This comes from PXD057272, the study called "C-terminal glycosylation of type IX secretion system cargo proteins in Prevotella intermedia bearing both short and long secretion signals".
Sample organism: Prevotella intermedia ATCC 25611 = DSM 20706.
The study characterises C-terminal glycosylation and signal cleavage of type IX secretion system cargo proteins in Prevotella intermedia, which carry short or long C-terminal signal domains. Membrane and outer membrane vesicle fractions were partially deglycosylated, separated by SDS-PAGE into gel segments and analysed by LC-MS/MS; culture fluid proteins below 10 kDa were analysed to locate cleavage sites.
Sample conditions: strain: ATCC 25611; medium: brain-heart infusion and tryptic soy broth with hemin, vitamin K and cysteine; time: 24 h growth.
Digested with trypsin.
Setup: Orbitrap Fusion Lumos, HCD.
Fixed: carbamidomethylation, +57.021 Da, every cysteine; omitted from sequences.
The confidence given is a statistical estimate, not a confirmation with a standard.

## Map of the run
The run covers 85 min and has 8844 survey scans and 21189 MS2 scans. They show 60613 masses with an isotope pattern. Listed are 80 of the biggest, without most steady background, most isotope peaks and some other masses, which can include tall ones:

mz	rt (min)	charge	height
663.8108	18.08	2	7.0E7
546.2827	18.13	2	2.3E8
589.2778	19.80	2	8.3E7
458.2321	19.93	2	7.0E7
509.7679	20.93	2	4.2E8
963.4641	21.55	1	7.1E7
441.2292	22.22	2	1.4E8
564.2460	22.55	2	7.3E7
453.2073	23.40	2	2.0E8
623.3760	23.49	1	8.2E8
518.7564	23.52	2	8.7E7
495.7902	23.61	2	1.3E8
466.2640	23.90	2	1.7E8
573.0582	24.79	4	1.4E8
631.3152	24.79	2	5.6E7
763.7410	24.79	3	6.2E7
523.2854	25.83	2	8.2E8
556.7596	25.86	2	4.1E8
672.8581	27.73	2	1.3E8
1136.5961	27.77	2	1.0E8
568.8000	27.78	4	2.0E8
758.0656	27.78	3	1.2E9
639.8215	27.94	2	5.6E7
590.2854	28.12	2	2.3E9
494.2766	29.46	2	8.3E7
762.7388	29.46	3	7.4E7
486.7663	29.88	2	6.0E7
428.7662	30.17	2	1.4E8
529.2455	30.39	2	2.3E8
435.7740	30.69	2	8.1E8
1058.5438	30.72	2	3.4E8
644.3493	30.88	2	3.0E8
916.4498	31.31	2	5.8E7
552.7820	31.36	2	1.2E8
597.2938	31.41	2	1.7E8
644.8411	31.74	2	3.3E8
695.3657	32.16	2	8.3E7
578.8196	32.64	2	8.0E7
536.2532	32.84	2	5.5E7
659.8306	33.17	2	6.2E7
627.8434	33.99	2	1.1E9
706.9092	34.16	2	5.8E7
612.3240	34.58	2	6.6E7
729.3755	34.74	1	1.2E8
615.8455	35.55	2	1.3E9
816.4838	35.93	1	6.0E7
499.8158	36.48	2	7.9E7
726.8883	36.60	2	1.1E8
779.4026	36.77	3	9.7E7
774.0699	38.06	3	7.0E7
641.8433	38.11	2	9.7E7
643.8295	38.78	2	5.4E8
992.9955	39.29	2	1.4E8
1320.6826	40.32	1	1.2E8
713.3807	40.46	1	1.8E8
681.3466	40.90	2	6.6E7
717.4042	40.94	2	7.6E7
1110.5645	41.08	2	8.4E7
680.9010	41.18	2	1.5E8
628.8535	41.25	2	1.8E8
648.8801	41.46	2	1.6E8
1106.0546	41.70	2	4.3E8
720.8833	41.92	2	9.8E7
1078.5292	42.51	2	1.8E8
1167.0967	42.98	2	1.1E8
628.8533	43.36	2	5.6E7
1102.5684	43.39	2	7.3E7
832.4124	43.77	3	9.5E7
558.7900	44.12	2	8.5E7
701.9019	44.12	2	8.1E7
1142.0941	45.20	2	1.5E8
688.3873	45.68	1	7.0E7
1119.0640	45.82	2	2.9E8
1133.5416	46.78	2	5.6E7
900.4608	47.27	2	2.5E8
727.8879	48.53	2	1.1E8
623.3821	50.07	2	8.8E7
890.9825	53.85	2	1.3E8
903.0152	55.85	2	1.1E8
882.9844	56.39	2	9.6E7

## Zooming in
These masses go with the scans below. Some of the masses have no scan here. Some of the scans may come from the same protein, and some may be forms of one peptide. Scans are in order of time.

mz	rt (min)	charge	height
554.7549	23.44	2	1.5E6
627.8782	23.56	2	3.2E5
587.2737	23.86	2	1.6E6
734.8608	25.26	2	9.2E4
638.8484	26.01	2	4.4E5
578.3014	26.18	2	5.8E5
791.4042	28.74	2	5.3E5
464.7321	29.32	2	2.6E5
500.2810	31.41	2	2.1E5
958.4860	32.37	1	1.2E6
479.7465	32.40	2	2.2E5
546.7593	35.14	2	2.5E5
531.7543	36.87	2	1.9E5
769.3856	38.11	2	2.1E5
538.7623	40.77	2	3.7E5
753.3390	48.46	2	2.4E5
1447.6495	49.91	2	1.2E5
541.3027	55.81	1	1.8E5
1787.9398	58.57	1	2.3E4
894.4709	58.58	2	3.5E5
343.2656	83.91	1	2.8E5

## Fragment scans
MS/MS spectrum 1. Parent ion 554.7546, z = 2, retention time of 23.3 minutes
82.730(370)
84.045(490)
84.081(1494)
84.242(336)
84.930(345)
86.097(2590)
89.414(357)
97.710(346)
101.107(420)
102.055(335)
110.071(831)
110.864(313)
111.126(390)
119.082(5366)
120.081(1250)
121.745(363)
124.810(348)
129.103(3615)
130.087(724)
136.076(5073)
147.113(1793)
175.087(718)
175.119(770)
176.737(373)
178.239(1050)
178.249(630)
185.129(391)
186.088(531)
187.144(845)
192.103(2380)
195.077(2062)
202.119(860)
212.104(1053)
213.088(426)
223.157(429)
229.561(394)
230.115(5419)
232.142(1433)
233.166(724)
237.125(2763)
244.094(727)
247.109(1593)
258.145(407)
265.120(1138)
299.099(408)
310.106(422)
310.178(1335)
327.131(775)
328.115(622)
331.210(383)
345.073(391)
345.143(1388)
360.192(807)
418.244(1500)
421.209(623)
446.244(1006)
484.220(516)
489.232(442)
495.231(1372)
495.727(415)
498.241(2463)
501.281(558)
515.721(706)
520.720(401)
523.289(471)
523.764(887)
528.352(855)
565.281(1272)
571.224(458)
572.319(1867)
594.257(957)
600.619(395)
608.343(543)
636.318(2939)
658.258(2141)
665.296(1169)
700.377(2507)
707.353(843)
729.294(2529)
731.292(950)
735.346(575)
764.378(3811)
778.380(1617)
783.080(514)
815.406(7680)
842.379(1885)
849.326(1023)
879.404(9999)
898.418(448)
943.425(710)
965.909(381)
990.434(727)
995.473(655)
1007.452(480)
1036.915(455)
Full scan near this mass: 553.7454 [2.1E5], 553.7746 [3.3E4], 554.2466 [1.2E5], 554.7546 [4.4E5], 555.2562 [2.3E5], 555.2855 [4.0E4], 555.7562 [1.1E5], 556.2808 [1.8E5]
Top candidate: TQN(deam)GAAM(ox)SVGR
Assignment confidence: 99%
From: Formate acetyltransferase (pflB, A0A2D3LN74)
Identified fragments: imm. Q-NH3 at 84.045 | y1 at 175.119 | a2 at 202.119 | b2-H2O at 212.104 | b2-NH3 at 213.088 | b2 at 230.115 | y2 at 232.142 | int. N(deam)GA at 244.094 | b3-H2O at 327.131 | b3-NH3 at 328.115 | y3 at 331.210 | b3 at 345.143 | y4 at 418.244 | y10-H2O²⁺ at 495.231 | y10-NH3²⁺ at 495.727 | y5-CH4SO at 501.281 | y5 at 565.281 | y6-CH4SO at 572.319 | y6 at 636.318 | y8-CH4SO at 700.377 | y7 at 707.353 | y8 at 764.378 | y9-CH4SO at 815.406 | y9 at 879.404 | y10-NH3 at 990.434

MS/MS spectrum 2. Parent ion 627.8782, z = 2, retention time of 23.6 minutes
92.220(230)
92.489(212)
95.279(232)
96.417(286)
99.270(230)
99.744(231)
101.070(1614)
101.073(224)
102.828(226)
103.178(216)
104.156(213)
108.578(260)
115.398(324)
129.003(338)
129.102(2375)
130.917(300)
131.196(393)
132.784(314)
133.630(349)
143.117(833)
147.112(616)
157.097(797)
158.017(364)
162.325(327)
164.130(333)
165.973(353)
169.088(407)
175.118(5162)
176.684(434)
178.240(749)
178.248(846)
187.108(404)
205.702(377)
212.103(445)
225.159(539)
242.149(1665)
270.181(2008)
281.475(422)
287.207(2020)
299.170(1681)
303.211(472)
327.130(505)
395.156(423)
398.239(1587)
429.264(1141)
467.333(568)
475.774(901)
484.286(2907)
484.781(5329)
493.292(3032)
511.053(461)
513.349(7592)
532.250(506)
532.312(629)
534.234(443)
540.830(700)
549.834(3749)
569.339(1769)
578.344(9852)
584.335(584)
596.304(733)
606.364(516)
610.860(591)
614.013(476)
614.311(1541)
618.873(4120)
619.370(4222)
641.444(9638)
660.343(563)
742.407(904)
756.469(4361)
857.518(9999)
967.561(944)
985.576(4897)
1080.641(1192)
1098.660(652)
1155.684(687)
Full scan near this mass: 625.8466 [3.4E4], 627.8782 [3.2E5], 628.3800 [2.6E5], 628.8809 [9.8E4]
Top candidate: VGLQTDKPLKR
Assignment confidence: 99%
From: Formate acetyltransferase (pflB, A0A2D3LN74)
Identified fragments: imm. Q at 101.070 | a2 at 129.102 | b2 at 157.097 | y1 at 175.118 | int. LQ at 242.149 | b3 at 270.181 | int. GLQ at 299.170 | y2 at 303.211 | b4 at 398.239 | y7²⁺ at 429.264 | int. KPLK at 467.333 | y8-H2O²⁺ at 484.286 | y8-NH3²⁺ at 484.781 | y8²⁺ at 493.292 | y4 at 513.349 | b10-NH3²⁺ at 532.312 | y9²⁺ at 549.834 | y10-H2O²⁺ at 569.339 | y10²⁺ at 578.344 | b6-H2O at 596.304 | b6 at 614.311 | precursor-H2O²⁺ at 618.873 | precursor-NH3²⁺ at 619.370 | y5 at 641.444 | b7 at 742.407 | y6 at 756.469 | y7 at 857.518 | y8-H2O at 967.561 | y8 at 985.576 | b10 at 1080.641 | y9 at 1098.660 | y10 at 1155.684

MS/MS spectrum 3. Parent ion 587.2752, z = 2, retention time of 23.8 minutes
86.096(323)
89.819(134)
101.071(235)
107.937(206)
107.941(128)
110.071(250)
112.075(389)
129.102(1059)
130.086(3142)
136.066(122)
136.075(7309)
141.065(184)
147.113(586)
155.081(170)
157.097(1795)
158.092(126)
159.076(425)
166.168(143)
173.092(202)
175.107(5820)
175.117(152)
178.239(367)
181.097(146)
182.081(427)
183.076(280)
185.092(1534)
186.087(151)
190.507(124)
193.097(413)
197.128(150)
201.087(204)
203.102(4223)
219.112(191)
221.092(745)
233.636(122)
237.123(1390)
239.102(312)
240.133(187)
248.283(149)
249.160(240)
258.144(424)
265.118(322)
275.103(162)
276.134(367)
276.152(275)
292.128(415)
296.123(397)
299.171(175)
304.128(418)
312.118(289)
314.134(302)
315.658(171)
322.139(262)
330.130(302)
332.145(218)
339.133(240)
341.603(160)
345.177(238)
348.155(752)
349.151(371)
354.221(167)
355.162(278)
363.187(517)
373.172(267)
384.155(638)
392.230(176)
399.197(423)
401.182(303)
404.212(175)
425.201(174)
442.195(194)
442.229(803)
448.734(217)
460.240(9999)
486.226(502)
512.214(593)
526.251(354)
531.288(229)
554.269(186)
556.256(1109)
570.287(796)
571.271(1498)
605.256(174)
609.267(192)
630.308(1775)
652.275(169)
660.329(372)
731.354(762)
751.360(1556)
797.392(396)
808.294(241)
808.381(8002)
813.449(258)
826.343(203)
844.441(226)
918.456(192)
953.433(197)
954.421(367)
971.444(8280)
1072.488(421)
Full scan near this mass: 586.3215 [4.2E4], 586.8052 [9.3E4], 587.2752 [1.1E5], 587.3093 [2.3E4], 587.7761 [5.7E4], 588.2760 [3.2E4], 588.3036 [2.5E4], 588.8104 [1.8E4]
Top candidate: TTYGYQPSEK
Assignment confidence: 99%
From: Formate acetyltransferase (pflB, A0A2D3LN74)
Identified fragments: imm. Q at 101.071 | y1-H2O at 129.102 | y1-NH3 at 130.086 | imm. Y at 136.075 | y1 at 147.113 | a2 at 175.107 | b2-H2O at 185.092 | int. YG-CO at 193.097 | b2 at 203.102 | int. YG at 221.092 | int. TY-CO at 237.123 | y2-H2O at 258.144 | int. TY at 265.118 | y2 at 276.152 | int. YQ at 292.128 | int. PSE-H2O at 296.123 | int. TYG-H2O at 304.128 | int. PSE at 314.134 | int. TYG at 322.139 | y3-H2O at 345.177 | b3-H2O at 348.155 | int. GYQ at 349.151 | y3 at 363.187 | int. YGY at 384.155 | int. QPSE at 442.195 | y4-H2O at 442.229 | y4 at 460.240 | y8²⁺ at 486.226 | int. YGYQ at 512.214 | y5-H2O at 570.287 | y5-NH3 at 571.271 | y6 at 751.360 | y7 at 808.381 | y8-H2O at 953.433 | y8-NH3 at 954.421 | y8 at 971.444 | y9 at 1072.488

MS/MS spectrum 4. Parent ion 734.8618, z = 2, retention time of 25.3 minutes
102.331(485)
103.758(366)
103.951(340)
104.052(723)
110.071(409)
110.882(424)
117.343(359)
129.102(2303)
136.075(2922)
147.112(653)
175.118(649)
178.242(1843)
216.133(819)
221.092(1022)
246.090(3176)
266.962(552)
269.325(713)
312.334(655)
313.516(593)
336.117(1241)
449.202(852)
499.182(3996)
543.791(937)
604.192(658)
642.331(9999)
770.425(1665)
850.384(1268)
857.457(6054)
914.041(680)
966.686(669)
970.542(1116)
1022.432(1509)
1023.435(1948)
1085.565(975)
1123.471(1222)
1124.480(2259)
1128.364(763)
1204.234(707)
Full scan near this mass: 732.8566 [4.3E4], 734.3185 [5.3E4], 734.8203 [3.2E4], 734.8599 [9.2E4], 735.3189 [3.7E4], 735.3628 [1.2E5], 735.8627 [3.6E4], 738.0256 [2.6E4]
Top candidate: YGYDISKPANNAR
Assignment confidence: 99%
From: Formate acetyltransferase (pflB, A0A2D3LN74)
Identified fragments: imm. Y at 136.075 | y1 at 175.118 | int. SK at 216.133 | b2 at 221.092 | int. GYD at 336.117 | int. GYDI at 449.202 | b4 at 499.182 | y6 at 642.331 | y7 at 770.425 | y8 at 857.457 | y9 at 970.542 | y10 at 1085.565

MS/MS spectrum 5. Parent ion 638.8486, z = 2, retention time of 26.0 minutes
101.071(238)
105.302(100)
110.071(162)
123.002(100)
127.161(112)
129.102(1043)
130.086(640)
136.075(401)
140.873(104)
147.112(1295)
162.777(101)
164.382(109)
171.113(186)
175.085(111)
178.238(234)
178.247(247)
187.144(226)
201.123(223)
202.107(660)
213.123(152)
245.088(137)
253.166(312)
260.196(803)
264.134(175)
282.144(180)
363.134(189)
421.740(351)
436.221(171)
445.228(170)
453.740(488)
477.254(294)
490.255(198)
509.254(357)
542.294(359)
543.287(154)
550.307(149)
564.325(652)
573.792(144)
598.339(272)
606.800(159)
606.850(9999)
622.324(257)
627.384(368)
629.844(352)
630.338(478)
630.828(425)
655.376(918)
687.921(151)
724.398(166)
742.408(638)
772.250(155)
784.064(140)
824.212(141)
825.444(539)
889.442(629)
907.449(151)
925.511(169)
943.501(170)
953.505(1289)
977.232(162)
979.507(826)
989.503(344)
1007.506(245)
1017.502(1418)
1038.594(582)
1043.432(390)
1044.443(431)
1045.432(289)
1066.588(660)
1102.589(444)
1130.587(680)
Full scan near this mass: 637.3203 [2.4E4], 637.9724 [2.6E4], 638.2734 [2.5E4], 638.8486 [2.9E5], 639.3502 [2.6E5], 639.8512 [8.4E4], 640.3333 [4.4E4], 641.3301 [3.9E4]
Top candidate: LRE(me)EISM(ox)QIK
Assignment confidence: 45%
Alternative assignments: LREE(me)ISM(ox)QIK, 45%
Localization is not certain.
From: Formate acetyltransferase (pflB, A0A2D3LN74)
Identified fragments (best match): imm. Q at 101.071 | y1-H2O at 129.102 | y1-NH3 at 130.086 | y1 at 147.112 | b2-NH3 at 253.166 | y2 at 260.196 | int. SM(ox)Q at 363.134 | b7-H2O²⁺ at 436.221 | b7²⁺ at 445.228 | b8²⁺ at 509.254 | b4 at 542.294 | y9-NH3²⁺ at 573.792 | precursor-CH4SO²⁺ at 606.850 | y5 at 622.324 | a5 at 627.384 | precursor-H2O²⁺ at 629.844 | precursor-NH3²⁺ at 630.338 | b5 at 655.376 | b6-H2O at 724.398 | b6 at 742.408 | b7-CH4SO at 825.444 | b7 at 889.442 | b8-CH4SO at 953.505 | y8-H2O at 989.503 | y8 at 1007.506 | b8 at 1017.502 | b9-CH4SO at 1066.588 | a9 at 1102.589 | b9 at 1130.587

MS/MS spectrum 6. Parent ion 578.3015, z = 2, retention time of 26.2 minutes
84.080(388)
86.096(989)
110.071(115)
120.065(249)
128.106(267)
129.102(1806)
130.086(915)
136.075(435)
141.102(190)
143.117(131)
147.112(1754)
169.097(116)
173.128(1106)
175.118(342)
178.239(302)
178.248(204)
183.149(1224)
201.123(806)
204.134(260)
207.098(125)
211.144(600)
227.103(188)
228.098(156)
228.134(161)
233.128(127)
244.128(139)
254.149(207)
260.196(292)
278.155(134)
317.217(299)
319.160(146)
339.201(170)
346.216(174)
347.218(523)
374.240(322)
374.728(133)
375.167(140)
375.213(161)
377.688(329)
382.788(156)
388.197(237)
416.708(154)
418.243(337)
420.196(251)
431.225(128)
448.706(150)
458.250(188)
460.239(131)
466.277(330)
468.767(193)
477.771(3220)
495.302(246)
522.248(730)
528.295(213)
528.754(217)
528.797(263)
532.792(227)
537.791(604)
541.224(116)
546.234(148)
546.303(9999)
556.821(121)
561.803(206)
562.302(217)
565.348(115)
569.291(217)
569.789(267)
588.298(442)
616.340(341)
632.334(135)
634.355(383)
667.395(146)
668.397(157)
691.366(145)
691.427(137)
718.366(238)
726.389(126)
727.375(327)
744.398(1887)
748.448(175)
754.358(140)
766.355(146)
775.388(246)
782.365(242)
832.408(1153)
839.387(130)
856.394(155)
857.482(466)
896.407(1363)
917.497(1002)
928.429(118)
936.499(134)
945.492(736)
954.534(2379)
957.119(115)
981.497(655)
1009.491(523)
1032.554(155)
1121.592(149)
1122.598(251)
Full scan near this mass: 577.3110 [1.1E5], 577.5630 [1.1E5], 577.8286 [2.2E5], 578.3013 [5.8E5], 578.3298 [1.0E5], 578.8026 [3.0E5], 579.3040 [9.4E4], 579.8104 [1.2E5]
Top candidate: RAFM(ox)PYGGIK
Assignment confidence: 99%
From: Formate acetyltransferase (pflB, A0A2D3LN74)
Identified fragments: imm. K-NH3 at 84.080 | imm. L/I at 86.096 | y1-H2O at 129.102 | y1-NH3 at 130.086 | imm. Y at 136.075 | y1 at 147.112 | y2 at 260.196 | y3 at 317.217 | a3 at 347.218 | y4 at 374.240 | b3 at 375.213 | b7²⁺ at 420.196 | b8²⁺ at 448.706 | b4-CH4SO at 458.250 | b4 at 522.248 | precursor-CH4SO²⁺ at 546.303 | precursor-H2O²⁺ at 569.291 | precursor-NH3²⁺ at 569.789 | y6 at 634.355 | b6-CH4SO at 718.366 | b7-CH4SO at 775.388 | b6 at 782.365 | b8-CH4SO at 832.408 | b7 at 839.387 | b8 at 896.407 | b9-CH4SO at 945.492 | a9 at 981.497 | b9 at 1009.491

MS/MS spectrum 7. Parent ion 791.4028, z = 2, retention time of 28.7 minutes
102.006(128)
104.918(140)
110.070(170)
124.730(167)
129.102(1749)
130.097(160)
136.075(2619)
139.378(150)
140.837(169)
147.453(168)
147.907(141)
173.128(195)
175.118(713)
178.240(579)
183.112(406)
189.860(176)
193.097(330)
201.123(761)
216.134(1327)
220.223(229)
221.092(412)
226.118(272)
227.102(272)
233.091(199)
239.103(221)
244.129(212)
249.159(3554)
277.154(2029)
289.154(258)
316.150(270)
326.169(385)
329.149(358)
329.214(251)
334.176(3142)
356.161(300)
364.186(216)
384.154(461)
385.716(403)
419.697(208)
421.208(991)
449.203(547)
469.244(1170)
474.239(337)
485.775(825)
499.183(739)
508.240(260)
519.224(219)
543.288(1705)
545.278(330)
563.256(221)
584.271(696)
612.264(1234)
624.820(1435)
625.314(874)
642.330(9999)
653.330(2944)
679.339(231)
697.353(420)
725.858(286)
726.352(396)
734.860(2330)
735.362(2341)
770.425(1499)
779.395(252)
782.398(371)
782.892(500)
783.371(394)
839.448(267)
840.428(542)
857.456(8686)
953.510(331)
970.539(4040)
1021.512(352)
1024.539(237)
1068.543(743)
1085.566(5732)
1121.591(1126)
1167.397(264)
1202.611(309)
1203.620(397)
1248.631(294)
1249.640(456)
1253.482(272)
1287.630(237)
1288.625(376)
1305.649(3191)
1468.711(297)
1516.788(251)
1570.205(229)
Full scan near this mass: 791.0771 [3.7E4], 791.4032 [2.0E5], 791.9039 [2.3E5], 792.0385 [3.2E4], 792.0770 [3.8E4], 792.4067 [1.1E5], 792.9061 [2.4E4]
Against scan 4, the neutral mass is about 113.08 Da heavier. Recurring here: that scan's y1, y6, y7, y8, y9 and y10. Moved by the same mass: that scan's b2 to 334.176 (b3 here), b4 to 612.264 (b5 here).
Top candidate: IYGYDISKPANNAR
Assignment confidence: 99%
From: Formate acetyltransferase (pflB, A0A2D3LN74)
Identified fragments: imm. Y at 136.075 | int. IS-CO at 173.128 | y1 at 175.118 | int. IS-H2O at 183.112 | int. YG-CO at 193.097 | int. IS at 201.123 | int. SK at 216.134 | int. YG at 221.092 | a2 at 249.159 | b2 at 277.154 | int. DIS at 316.150 | b3 at 334.176 | int. YGY at 384.154 | y7²⁺ at 385.716 | int. GYDI at 449.203 | y4 at 474.239 | y9²⁺ at 485.775 | int. YGYD at 499.183 | y10²⁺ at 543.288 | y5 at 545.278 | a5 at 584.271 | b5 at 612.264 | y11²⁺ at 624.820 | y6 at 642.330 | y12²⁺ at 653.330 | y13-H2O²⁺ at 725.858 | y13-NH3²⁺ at 726.352 | y13²⁺ at 734.860 | y13²⁺ isotope at 735.362 | y7 at 770.425 | precursor-H2O²⁺ at 782.398 | precursor-NH3²⁺ at 782.892 | y8-H2O at 839.448 | y8-NH3 at 840.428 | y8 at 857.456 | y9-NH3 at 953.510 | y9 at 970.539 | y10-NH3 at 1068.543 | y10 at 1085.566 | y11 at 1248.631 | y12-H2O at 1287.630 | y12-NH3 at 1288.625 | y12 at 1305.649 | y13 at 1468.711

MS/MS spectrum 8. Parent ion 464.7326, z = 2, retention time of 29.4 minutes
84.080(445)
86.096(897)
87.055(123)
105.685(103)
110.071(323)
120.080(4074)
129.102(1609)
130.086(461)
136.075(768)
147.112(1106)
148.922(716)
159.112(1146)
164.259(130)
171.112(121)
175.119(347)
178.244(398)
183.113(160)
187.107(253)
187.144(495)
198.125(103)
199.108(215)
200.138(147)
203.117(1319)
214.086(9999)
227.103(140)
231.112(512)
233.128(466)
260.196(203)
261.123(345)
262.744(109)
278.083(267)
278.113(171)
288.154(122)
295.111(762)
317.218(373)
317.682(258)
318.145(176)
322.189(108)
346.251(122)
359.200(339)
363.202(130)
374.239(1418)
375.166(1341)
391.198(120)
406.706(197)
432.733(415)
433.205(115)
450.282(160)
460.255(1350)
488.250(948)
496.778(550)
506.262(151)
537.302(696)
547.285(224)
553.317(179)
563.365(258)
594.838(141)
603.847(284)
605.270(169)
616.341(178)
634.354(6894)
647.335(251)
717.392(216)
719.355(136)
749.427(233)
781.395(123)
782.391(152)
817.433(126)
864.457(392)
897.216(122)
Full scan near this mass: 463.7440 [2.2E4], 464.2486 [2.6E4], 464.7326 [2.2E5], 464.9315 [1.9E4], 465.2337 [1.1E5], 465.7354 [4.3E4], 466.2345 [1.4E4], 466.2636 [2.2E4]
Compared with scan 6, this peptide measures about 227.14 Da lighter. Shared peaks include scan 6's y1, y2, y3, y4 and y6. Moved by the same mass: scan 6's b4 to 295.111 (b2 here).
Top candidate: FM(ox)PYGGIK
Assignment confidence: 99%
From: Formate acetyltransferase (pflB, A0A2D3LN74)
Identified fragments: imm. K-NH3 at 84.080 | imm. L/I at 86.096 | imm. F at 120.080 | y1-H2O at 129.102 | y1-NH3 at 130.086 | imm. Y at 136.075 | y1 at 147.112 | b2-CH4SO at 231.112 | y2 at 260.196 | int. YGG at 278.113 | b2 at 295.111 | y3 at 317.218 | y6²⁺ at 317.682 | int. PYG at 318.145 | y7-CH4SO²⁺ at 359.200 | y4 at 374.239 | int. PYGG at 375.166 | y7²⁺ at 391.198 | precursor-CH4SO²⁺ at 432.733 | int. PYGGI at 488.250 | y5 at 537.302 | b6-CH4SO at 605.270 | y6 at 634.354 | y7-CH4SO at 717.392 | y7 at 781.395

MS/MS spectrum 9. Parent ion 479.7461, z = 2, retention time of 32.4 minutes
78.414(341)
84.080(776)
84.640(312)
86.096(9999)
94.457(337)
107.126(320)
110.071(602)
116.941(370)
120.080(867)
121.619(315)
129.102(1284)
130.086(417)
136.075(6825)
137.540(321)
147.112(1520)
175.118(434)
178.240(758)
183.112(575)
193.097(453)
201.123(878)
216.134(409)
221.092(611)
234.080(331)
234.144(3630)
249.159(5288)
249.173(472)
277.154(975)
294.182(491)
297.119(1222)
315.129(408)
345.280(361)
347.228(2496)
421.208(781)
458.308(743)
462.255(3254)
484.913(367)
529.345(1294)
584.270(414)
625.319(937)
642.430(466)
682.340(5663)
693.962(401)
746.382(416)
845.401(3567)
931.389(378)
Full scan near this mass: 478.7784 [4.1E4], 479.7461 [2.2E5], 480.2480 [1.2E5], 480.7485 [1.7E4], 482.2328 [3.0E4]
Compared with scan 7, this peptide measures about 623.31 Da lighter. Recurring here: scan 7's b2. Moved by the same mass: scan 7's y7 to 147.112 (y1 here), y8 to 234.144 (y2 here), y9 to 347.228 (y3 here), y10 to 462.255 (y4 here), y11 to 625.319 (y5 here).
Top candidate: IYGYDISK
Assignment confidence: 99%
From: Formate acetyltransferase (pflB, A0A2D3LN74)
Identified fragments: imm. K-NH3 at 84.080 | imm. L/I at 86.096 | y1-H2O at 129.102 | y1-NH3 at 130.086 | imm. Y at 136.075 | y1 at 147.112 | int. IS-H2O at 183.112 | int. YG-CO at 193.097 | int. IS at 201.123 | y2-H2O at 216.134 | int. YG at 221.092 | y2 at 234.144 | a2 at 249.159 | b2 at 277.154 | y3 at 347.228 | y4 at 462.255 | y5 at 625.319 | y6 at 682.340 | y7 at 845.401

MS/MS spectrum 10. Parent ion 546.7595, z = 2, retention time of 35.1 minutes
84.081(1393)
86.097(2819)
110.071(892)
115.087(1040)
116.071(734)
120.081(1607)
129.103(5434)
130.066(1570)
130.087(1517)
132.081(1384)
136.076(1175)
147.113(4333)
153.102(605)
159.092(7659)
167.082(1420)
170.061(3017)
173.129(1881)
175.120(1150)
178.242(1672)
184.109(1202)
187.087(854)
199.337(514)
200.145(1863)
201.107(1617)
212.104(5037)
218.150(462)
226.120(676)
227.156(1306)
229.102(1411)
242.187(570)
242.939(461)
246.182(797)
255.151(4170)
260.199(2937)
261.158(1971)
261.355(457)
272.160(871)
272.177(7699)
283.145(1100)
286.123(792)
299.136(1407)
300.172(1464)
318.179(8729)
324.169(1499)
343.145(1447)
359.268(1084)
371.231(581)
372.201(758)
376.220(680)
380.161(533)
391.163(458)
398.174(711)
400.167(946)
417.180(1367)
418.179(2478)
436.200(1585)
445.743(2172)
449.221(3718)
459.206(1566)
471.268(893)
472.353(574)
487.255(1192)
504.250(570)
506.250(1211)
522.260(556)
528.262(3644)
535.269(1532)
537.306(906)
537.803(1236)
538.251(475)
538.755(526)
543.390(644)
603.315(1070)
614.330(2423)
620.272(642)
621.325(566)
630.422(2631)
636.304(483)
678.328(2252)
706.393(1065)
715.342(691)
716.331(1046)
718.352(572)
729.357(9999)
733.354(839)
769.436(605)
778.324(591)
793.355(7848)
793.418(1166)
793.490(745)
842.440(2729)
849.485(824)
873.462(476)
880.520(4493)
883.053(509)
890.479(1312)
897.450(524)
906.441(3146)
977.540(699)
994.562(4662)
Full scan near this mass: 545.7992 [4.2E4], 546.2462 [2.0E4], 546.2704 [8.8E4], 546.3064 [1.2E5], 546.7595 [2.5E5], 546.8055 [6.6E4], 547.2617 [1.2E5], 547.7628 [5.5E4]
Top candidate: WLDE(me)VNM(ox)R
Assignment confidence: 75%
Alternative assignments: other, 25%
From: Formate acetyltransferase (pflB, A0A2D3LN74), if the peptide is right
Identified fragments: imm. L/I at 86.097 | imm. W at 159.092 | y1 at 175.120 | a2 at 272.177 | b2 at 300.172 | y3-CH4SO at 372.201 | y3 at 436.200 | y4-CH4SO at 471.268 | y4 at 535.269 | precursor-NH3²⁺ at 538.251 | precursor-NH3²⁺ isotope at 538.755 | y5-CH4SO at 614.330 | y5 at 678.328 | y6-CH4SO at 729.357 | y6 at 793.355 | y7-CH4SO at 842.440 | y7 at 906.441

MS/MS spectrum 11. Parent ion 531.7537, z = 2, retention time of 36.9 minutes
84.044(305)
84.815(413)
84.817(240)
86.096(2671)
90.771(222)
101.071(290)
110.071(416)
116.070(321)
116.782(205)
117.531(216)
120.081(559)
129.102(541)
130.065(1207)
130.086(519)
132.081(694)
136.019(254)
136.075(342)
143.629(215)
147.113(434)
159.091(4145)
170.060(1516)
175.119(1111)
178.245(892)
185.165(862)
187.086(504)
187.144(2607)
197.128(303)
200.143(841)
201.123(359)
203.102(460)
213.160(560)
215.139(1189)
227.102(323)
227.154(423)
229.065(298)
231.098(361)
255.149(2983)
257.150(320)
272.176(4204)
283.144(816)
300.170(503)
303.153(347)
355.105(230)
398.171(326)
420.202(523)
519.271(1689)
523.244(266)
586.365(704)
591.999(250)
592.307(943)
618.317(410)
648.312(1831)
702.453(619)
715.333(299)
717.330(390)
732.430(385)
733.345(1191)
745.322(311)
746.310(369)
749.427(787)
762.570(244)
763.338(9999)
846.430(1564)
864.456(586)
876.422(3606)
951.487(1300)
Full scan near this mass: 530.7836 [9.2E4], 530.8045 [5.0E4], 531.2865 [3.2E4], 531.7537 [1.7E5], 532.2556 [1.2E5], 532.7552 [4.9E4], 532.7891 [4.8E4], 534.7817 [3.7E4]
Top candidate: WLDEVNMR
Assignment confidence: 99%
From: Formate acetyltransferase (pflB, A0A2D3LN74)
Identified fragments: imm. E-H2O at 84.044 | imm. L/I at 86.096 | imm. W at 159.091 | y1 at 175.119 | a2 at 272.176 | b2 at 300.170 | y3 at 420.202 | y4 at 519.271 | precursor-NH3²⁺ at 523.244 | y5 at 648.312 | y6-H2O at 745.322 | y6-NH3 at 746.310 | y6 at 763.338 | y7 at 876.422

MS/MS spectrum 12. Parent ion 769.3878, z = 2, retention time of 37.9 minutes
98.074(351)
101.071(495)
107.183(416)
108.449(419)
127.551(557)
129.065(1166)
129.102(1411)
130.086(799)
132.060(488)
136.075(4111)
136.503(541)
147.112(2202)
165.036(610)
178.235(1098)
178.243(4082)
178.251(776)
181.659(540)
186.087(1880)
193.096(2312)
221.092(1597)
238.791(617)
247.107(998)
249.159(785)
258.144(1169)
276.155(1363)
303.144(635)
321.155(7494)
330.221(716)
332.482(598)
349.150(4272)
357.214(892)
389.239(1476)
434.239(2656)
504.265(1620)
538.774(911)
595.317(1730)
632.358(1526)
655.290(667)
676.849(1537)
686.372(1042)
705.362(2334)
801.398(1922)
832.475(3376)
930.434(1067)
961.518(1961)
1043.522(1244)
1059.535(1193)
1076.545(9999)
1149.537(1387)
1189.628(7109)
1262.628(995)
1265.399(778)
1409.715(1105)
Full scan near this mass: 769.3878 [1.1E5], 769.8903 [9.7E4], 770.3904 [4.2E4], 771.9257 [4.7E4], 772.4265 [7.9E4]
Top candidate: GAGYIDESLKDLEK
Assignment confidence: 99%
From: Formate acetyltransferase (pflB, A0A2D3LN74)
Identified fragments: a2 at 101.071 | b2 at 129.065 | y1-H2O at 129.102 | y1-NH3 at 130.086 | imm. Y at 136.075 | y1 at 147.112 | b3 at 186.087 | int. GY-CO at 193.096 | int. GY at 221.092 | y2-H2O at 258.144 | y2 at 276.155 | a4 at 321.155 | b4 at 349.150 | int. LKD at 357.214 | y3 at 389.239 | y4 at 504.265 | y9²⁺ at 538.774 | y10²⁺ at 595.317 | y5 at 632.358 | y11²⁺ at 676.849 | y12²⁺ at 705.362 | y7 at 832.475 | y8 at 961.518 | y9 at 1076.545 | b11 at 1149.537 | y10 at 1189.628 | b12 at 1262.628 | y12 at 1409.715

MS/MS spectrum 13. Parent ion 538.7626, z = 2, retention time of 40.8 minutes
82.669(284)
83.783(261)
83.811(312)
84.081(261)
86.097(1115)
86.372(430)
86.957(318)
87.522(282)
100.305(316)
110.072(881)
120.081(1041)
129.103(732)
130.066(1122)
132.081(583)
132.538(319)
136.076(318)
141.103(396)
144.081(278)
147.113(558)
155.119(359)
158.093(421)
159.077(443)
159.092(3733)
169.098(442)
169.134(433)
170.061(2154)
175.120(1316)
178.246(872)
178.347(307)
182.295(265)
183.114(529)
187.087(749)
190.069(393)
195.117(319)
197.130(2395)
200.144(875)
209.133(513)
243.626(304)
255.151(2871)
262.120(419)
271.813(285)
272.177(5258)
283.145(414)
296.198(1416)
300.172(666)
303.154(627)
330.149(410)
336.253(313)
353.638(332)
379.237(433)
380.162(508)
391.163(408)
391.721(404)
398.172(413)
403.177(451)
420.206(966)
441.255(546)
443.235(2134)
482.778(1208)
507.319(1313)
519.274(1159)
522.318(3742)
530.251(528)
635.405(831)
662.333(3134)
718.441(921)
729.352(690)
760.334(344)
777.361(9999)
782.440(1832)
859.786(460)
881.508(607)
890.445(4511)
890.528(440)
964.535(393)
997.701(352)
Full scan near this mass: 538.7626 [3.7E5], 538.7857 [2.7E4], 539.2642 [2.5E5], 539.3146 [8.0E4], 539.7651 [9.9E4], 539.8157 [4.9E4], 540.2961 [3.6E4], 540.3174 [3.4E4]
Relative to scan 11, the neutral mass is about 14.02 Da heavier. The peaks in common include that scan's b2, y1, y3 and y4. Moved by the same mass: scan 11's y5 to 662.333, y6 to 777.361, y7 to 890.445.
Top candidate: WLDE(me)VNMR
Assignment confidence: 90%
From: Formate acetyltransferase (pflB, A0A2D3LN74)
Identified fragments: imm. L/I at 86.097 | y1-NH3 at 158.093 | imm. W at 159.092 | y1 at 175.120 | a2 at 272.177 | b2 at 300.172 | y3-NH3 at 403.177 | y3 at 420.206 | y4 at 519.274 | precursor-NH3²⁺ at 530.251 | y5 at 662.333 | y6-NH3 at 760.334 | y6 at 777.361 | y7 at 890.445

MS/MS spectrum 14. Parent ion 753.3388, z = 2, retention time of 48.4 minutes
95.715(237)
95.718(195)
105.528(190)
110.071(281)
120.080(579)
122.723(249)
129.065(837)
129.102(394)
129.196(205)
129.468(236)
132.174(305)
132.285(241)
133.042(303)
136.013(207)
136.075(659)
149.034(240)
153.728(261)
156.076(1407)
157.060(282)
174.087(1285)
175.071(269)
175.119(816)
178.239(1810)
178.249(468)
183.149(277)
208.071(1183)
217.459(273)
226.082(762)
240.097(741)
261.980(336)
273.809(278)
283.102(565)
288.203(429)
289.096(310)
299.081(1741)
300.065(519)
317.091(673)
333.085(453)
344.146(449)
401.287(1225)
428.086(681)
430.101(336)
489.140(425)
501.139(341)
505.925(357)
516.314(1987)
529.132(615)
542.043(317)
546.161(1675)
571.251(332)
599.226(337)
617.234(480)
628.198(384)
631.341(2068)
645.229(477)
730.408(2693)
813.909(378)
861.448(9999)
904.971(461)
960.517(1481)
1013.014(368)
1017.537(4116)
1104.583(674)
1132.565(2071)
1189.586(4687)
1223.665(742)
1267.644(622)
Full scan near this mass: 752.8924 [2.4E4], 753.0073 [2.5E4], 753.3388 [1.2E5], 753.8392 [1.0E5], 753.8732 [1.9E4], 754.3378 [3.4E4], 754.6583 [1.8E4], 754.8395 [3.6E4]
Top candidate: (ac)-NCGDGVMVDDIIR
Assignment confidence: 85%
Alternative assignments: other, 15%
From: Formate acetyltransferase (pflB, A0A2D3LN74)
Identified fragments: a1 at 129.065 | imm. C(cam) at 133.042 | b1 at 157.060 | y1 at 175.119 | y2 at 288.203 | a2 at 289.096 | b2-H2O at 299.081 | b2-NH3 at 300.065 | b2 at 317.091 | int. CGD at 333.085 | int. DDI at 344.146 | y3 at 401.287 | b4 at 489.140 | y4 at 516.314 | b5-NH3 at 529.132 | b5 at 546.161 | a6 at 617.234 | b6-NH3 at 628.198 | y5 at 631.341 | b6 at 645.229 | y6 at 730.408 | y7 at 861.448 | y8 at 960.517 | y9 at 1017.537 | y10 at 1132.565 | y11 at 1189.586

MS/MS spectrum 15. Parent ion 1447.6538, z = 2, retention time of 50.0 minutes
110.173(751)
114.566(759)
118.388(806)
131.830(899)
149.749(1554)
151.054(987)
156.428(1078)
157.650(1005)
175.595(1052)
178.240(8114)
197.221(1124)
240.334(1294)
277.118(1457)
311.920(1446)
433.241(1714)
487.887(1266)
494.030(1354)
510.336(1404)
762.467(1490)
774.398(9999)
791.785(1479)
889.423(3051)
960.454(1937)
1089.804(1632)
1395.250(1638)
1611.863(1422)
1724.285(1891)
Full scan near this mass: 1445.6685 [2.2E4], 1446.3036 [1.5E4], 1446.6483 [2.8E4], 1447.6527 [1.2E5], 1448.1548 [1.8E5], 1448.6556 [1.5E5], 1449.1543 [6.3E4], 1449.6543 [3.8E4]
Top candidate: EFIQANYTGYDGDAEFLAEPTEATNK
Assignment confidence: 60%
Alternative assignments: other, 40%
From: a variant or close relative of Formate acetyltransferase (pflB, A0A2D3LN74), if the peptide is right
Identified fragments: b2 at 277.118 | y4 at 433.241 | y8 at 889.423 | y9 at 960.454

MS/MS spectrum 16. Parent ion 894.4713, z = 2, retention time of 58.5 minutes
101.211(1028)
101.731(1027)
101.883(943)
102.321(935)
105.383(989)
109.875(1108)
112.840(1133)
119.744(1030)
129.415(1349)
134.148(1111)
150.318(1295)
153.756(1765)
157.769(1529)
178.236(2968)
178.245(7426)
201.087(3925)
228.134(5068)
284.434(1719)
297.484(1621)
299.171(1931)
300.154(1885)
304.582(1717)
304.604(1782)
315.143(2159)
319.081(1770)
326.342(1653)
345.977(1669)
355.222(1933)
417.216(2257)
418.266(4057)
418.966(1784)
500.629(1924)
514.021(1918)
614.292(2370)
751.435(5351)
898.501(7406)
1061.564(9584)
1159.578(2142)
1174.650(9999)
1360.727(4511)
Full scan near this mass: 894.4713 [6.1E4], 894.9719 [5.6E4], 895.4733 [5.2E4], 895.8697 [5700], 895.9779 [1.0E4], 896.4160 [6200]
Top candidate: EAVQWLYFGYLSAIK
Assignment confidence: 98%
From: Formate acetyltransferase (pflB, A0A2D3LN74)
Identified fragments: b2 at 201.087 | int. VQ at 228.134 | int. AVQ at 299.171 | b3 at 300.154 | int. QW at 315.143 | y4 at 418.266 | b5 at 614.292 | y7 at 751.435 | y8 at 898.501 | y9 at 1061.564 | y10 at 1174.650 | y11 at 1360.727

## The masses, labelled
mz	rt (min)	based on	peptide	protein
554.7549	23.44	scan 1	TQN(deam)GAAM(ox)SVGR	pflB
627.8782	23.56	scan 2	VGLQTDKPLKR	pflB
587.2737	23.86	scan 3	TTYGYQPSEK	pflB
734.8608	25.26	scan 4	YGYDISKPANNAR	pflB
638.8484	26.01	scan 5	LRE(me)EISM(ox)QIK (site uncertain)	pflB
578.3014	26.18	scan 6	RAFM(ox)PYGGIK	pflB
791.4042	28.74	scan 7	IYGYDISKPANNAR	pflB
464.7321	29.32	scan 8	FM(ox)PYGGIK	pflB
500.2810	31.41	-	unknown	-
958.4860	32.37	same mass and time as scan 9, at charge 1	IYGYDISK	pflB
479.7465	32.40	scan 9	IYGYDISK	pflB
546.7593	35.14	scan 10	WLDE(me)VNM(ox)R (uncertain)	pflB, if the peptide is right
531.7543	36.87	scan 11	WLDEVNMR	pflB
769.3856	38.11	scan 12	GAGYIDESLKDLEK	pflB
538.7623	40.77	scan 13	WLDE(me)VNMR	pflB
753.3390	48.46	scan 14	(ac)-NCGDGVMVDDIIR	pflB
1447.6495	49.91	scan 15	EFIQANYTGYDGDAEFLAEPTEATNK (uncertain)	a variant or close relative of pflB, if the peptide is right
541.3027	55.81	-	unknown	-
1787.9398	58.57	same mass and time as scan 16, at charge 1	EAVQWLYFGYLSAIK	pflB
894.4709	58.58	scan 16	EAVQWLYFGYLSAIK	pflB
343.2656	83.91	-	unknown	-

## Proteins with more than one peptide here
- Scans 1, 2, 3, 4, 5, 6, 7, 8, 9, 11, 12, 13, 14 and 16: 13 peptides of Formate acetyltransferase (pflB, A0A2D3LN74). These scans cover residues 13-20, 79-92, 94-113, 120-129, 199-221 and 232-271 of its 748 residues. Scans 10 and 15 may belong here too.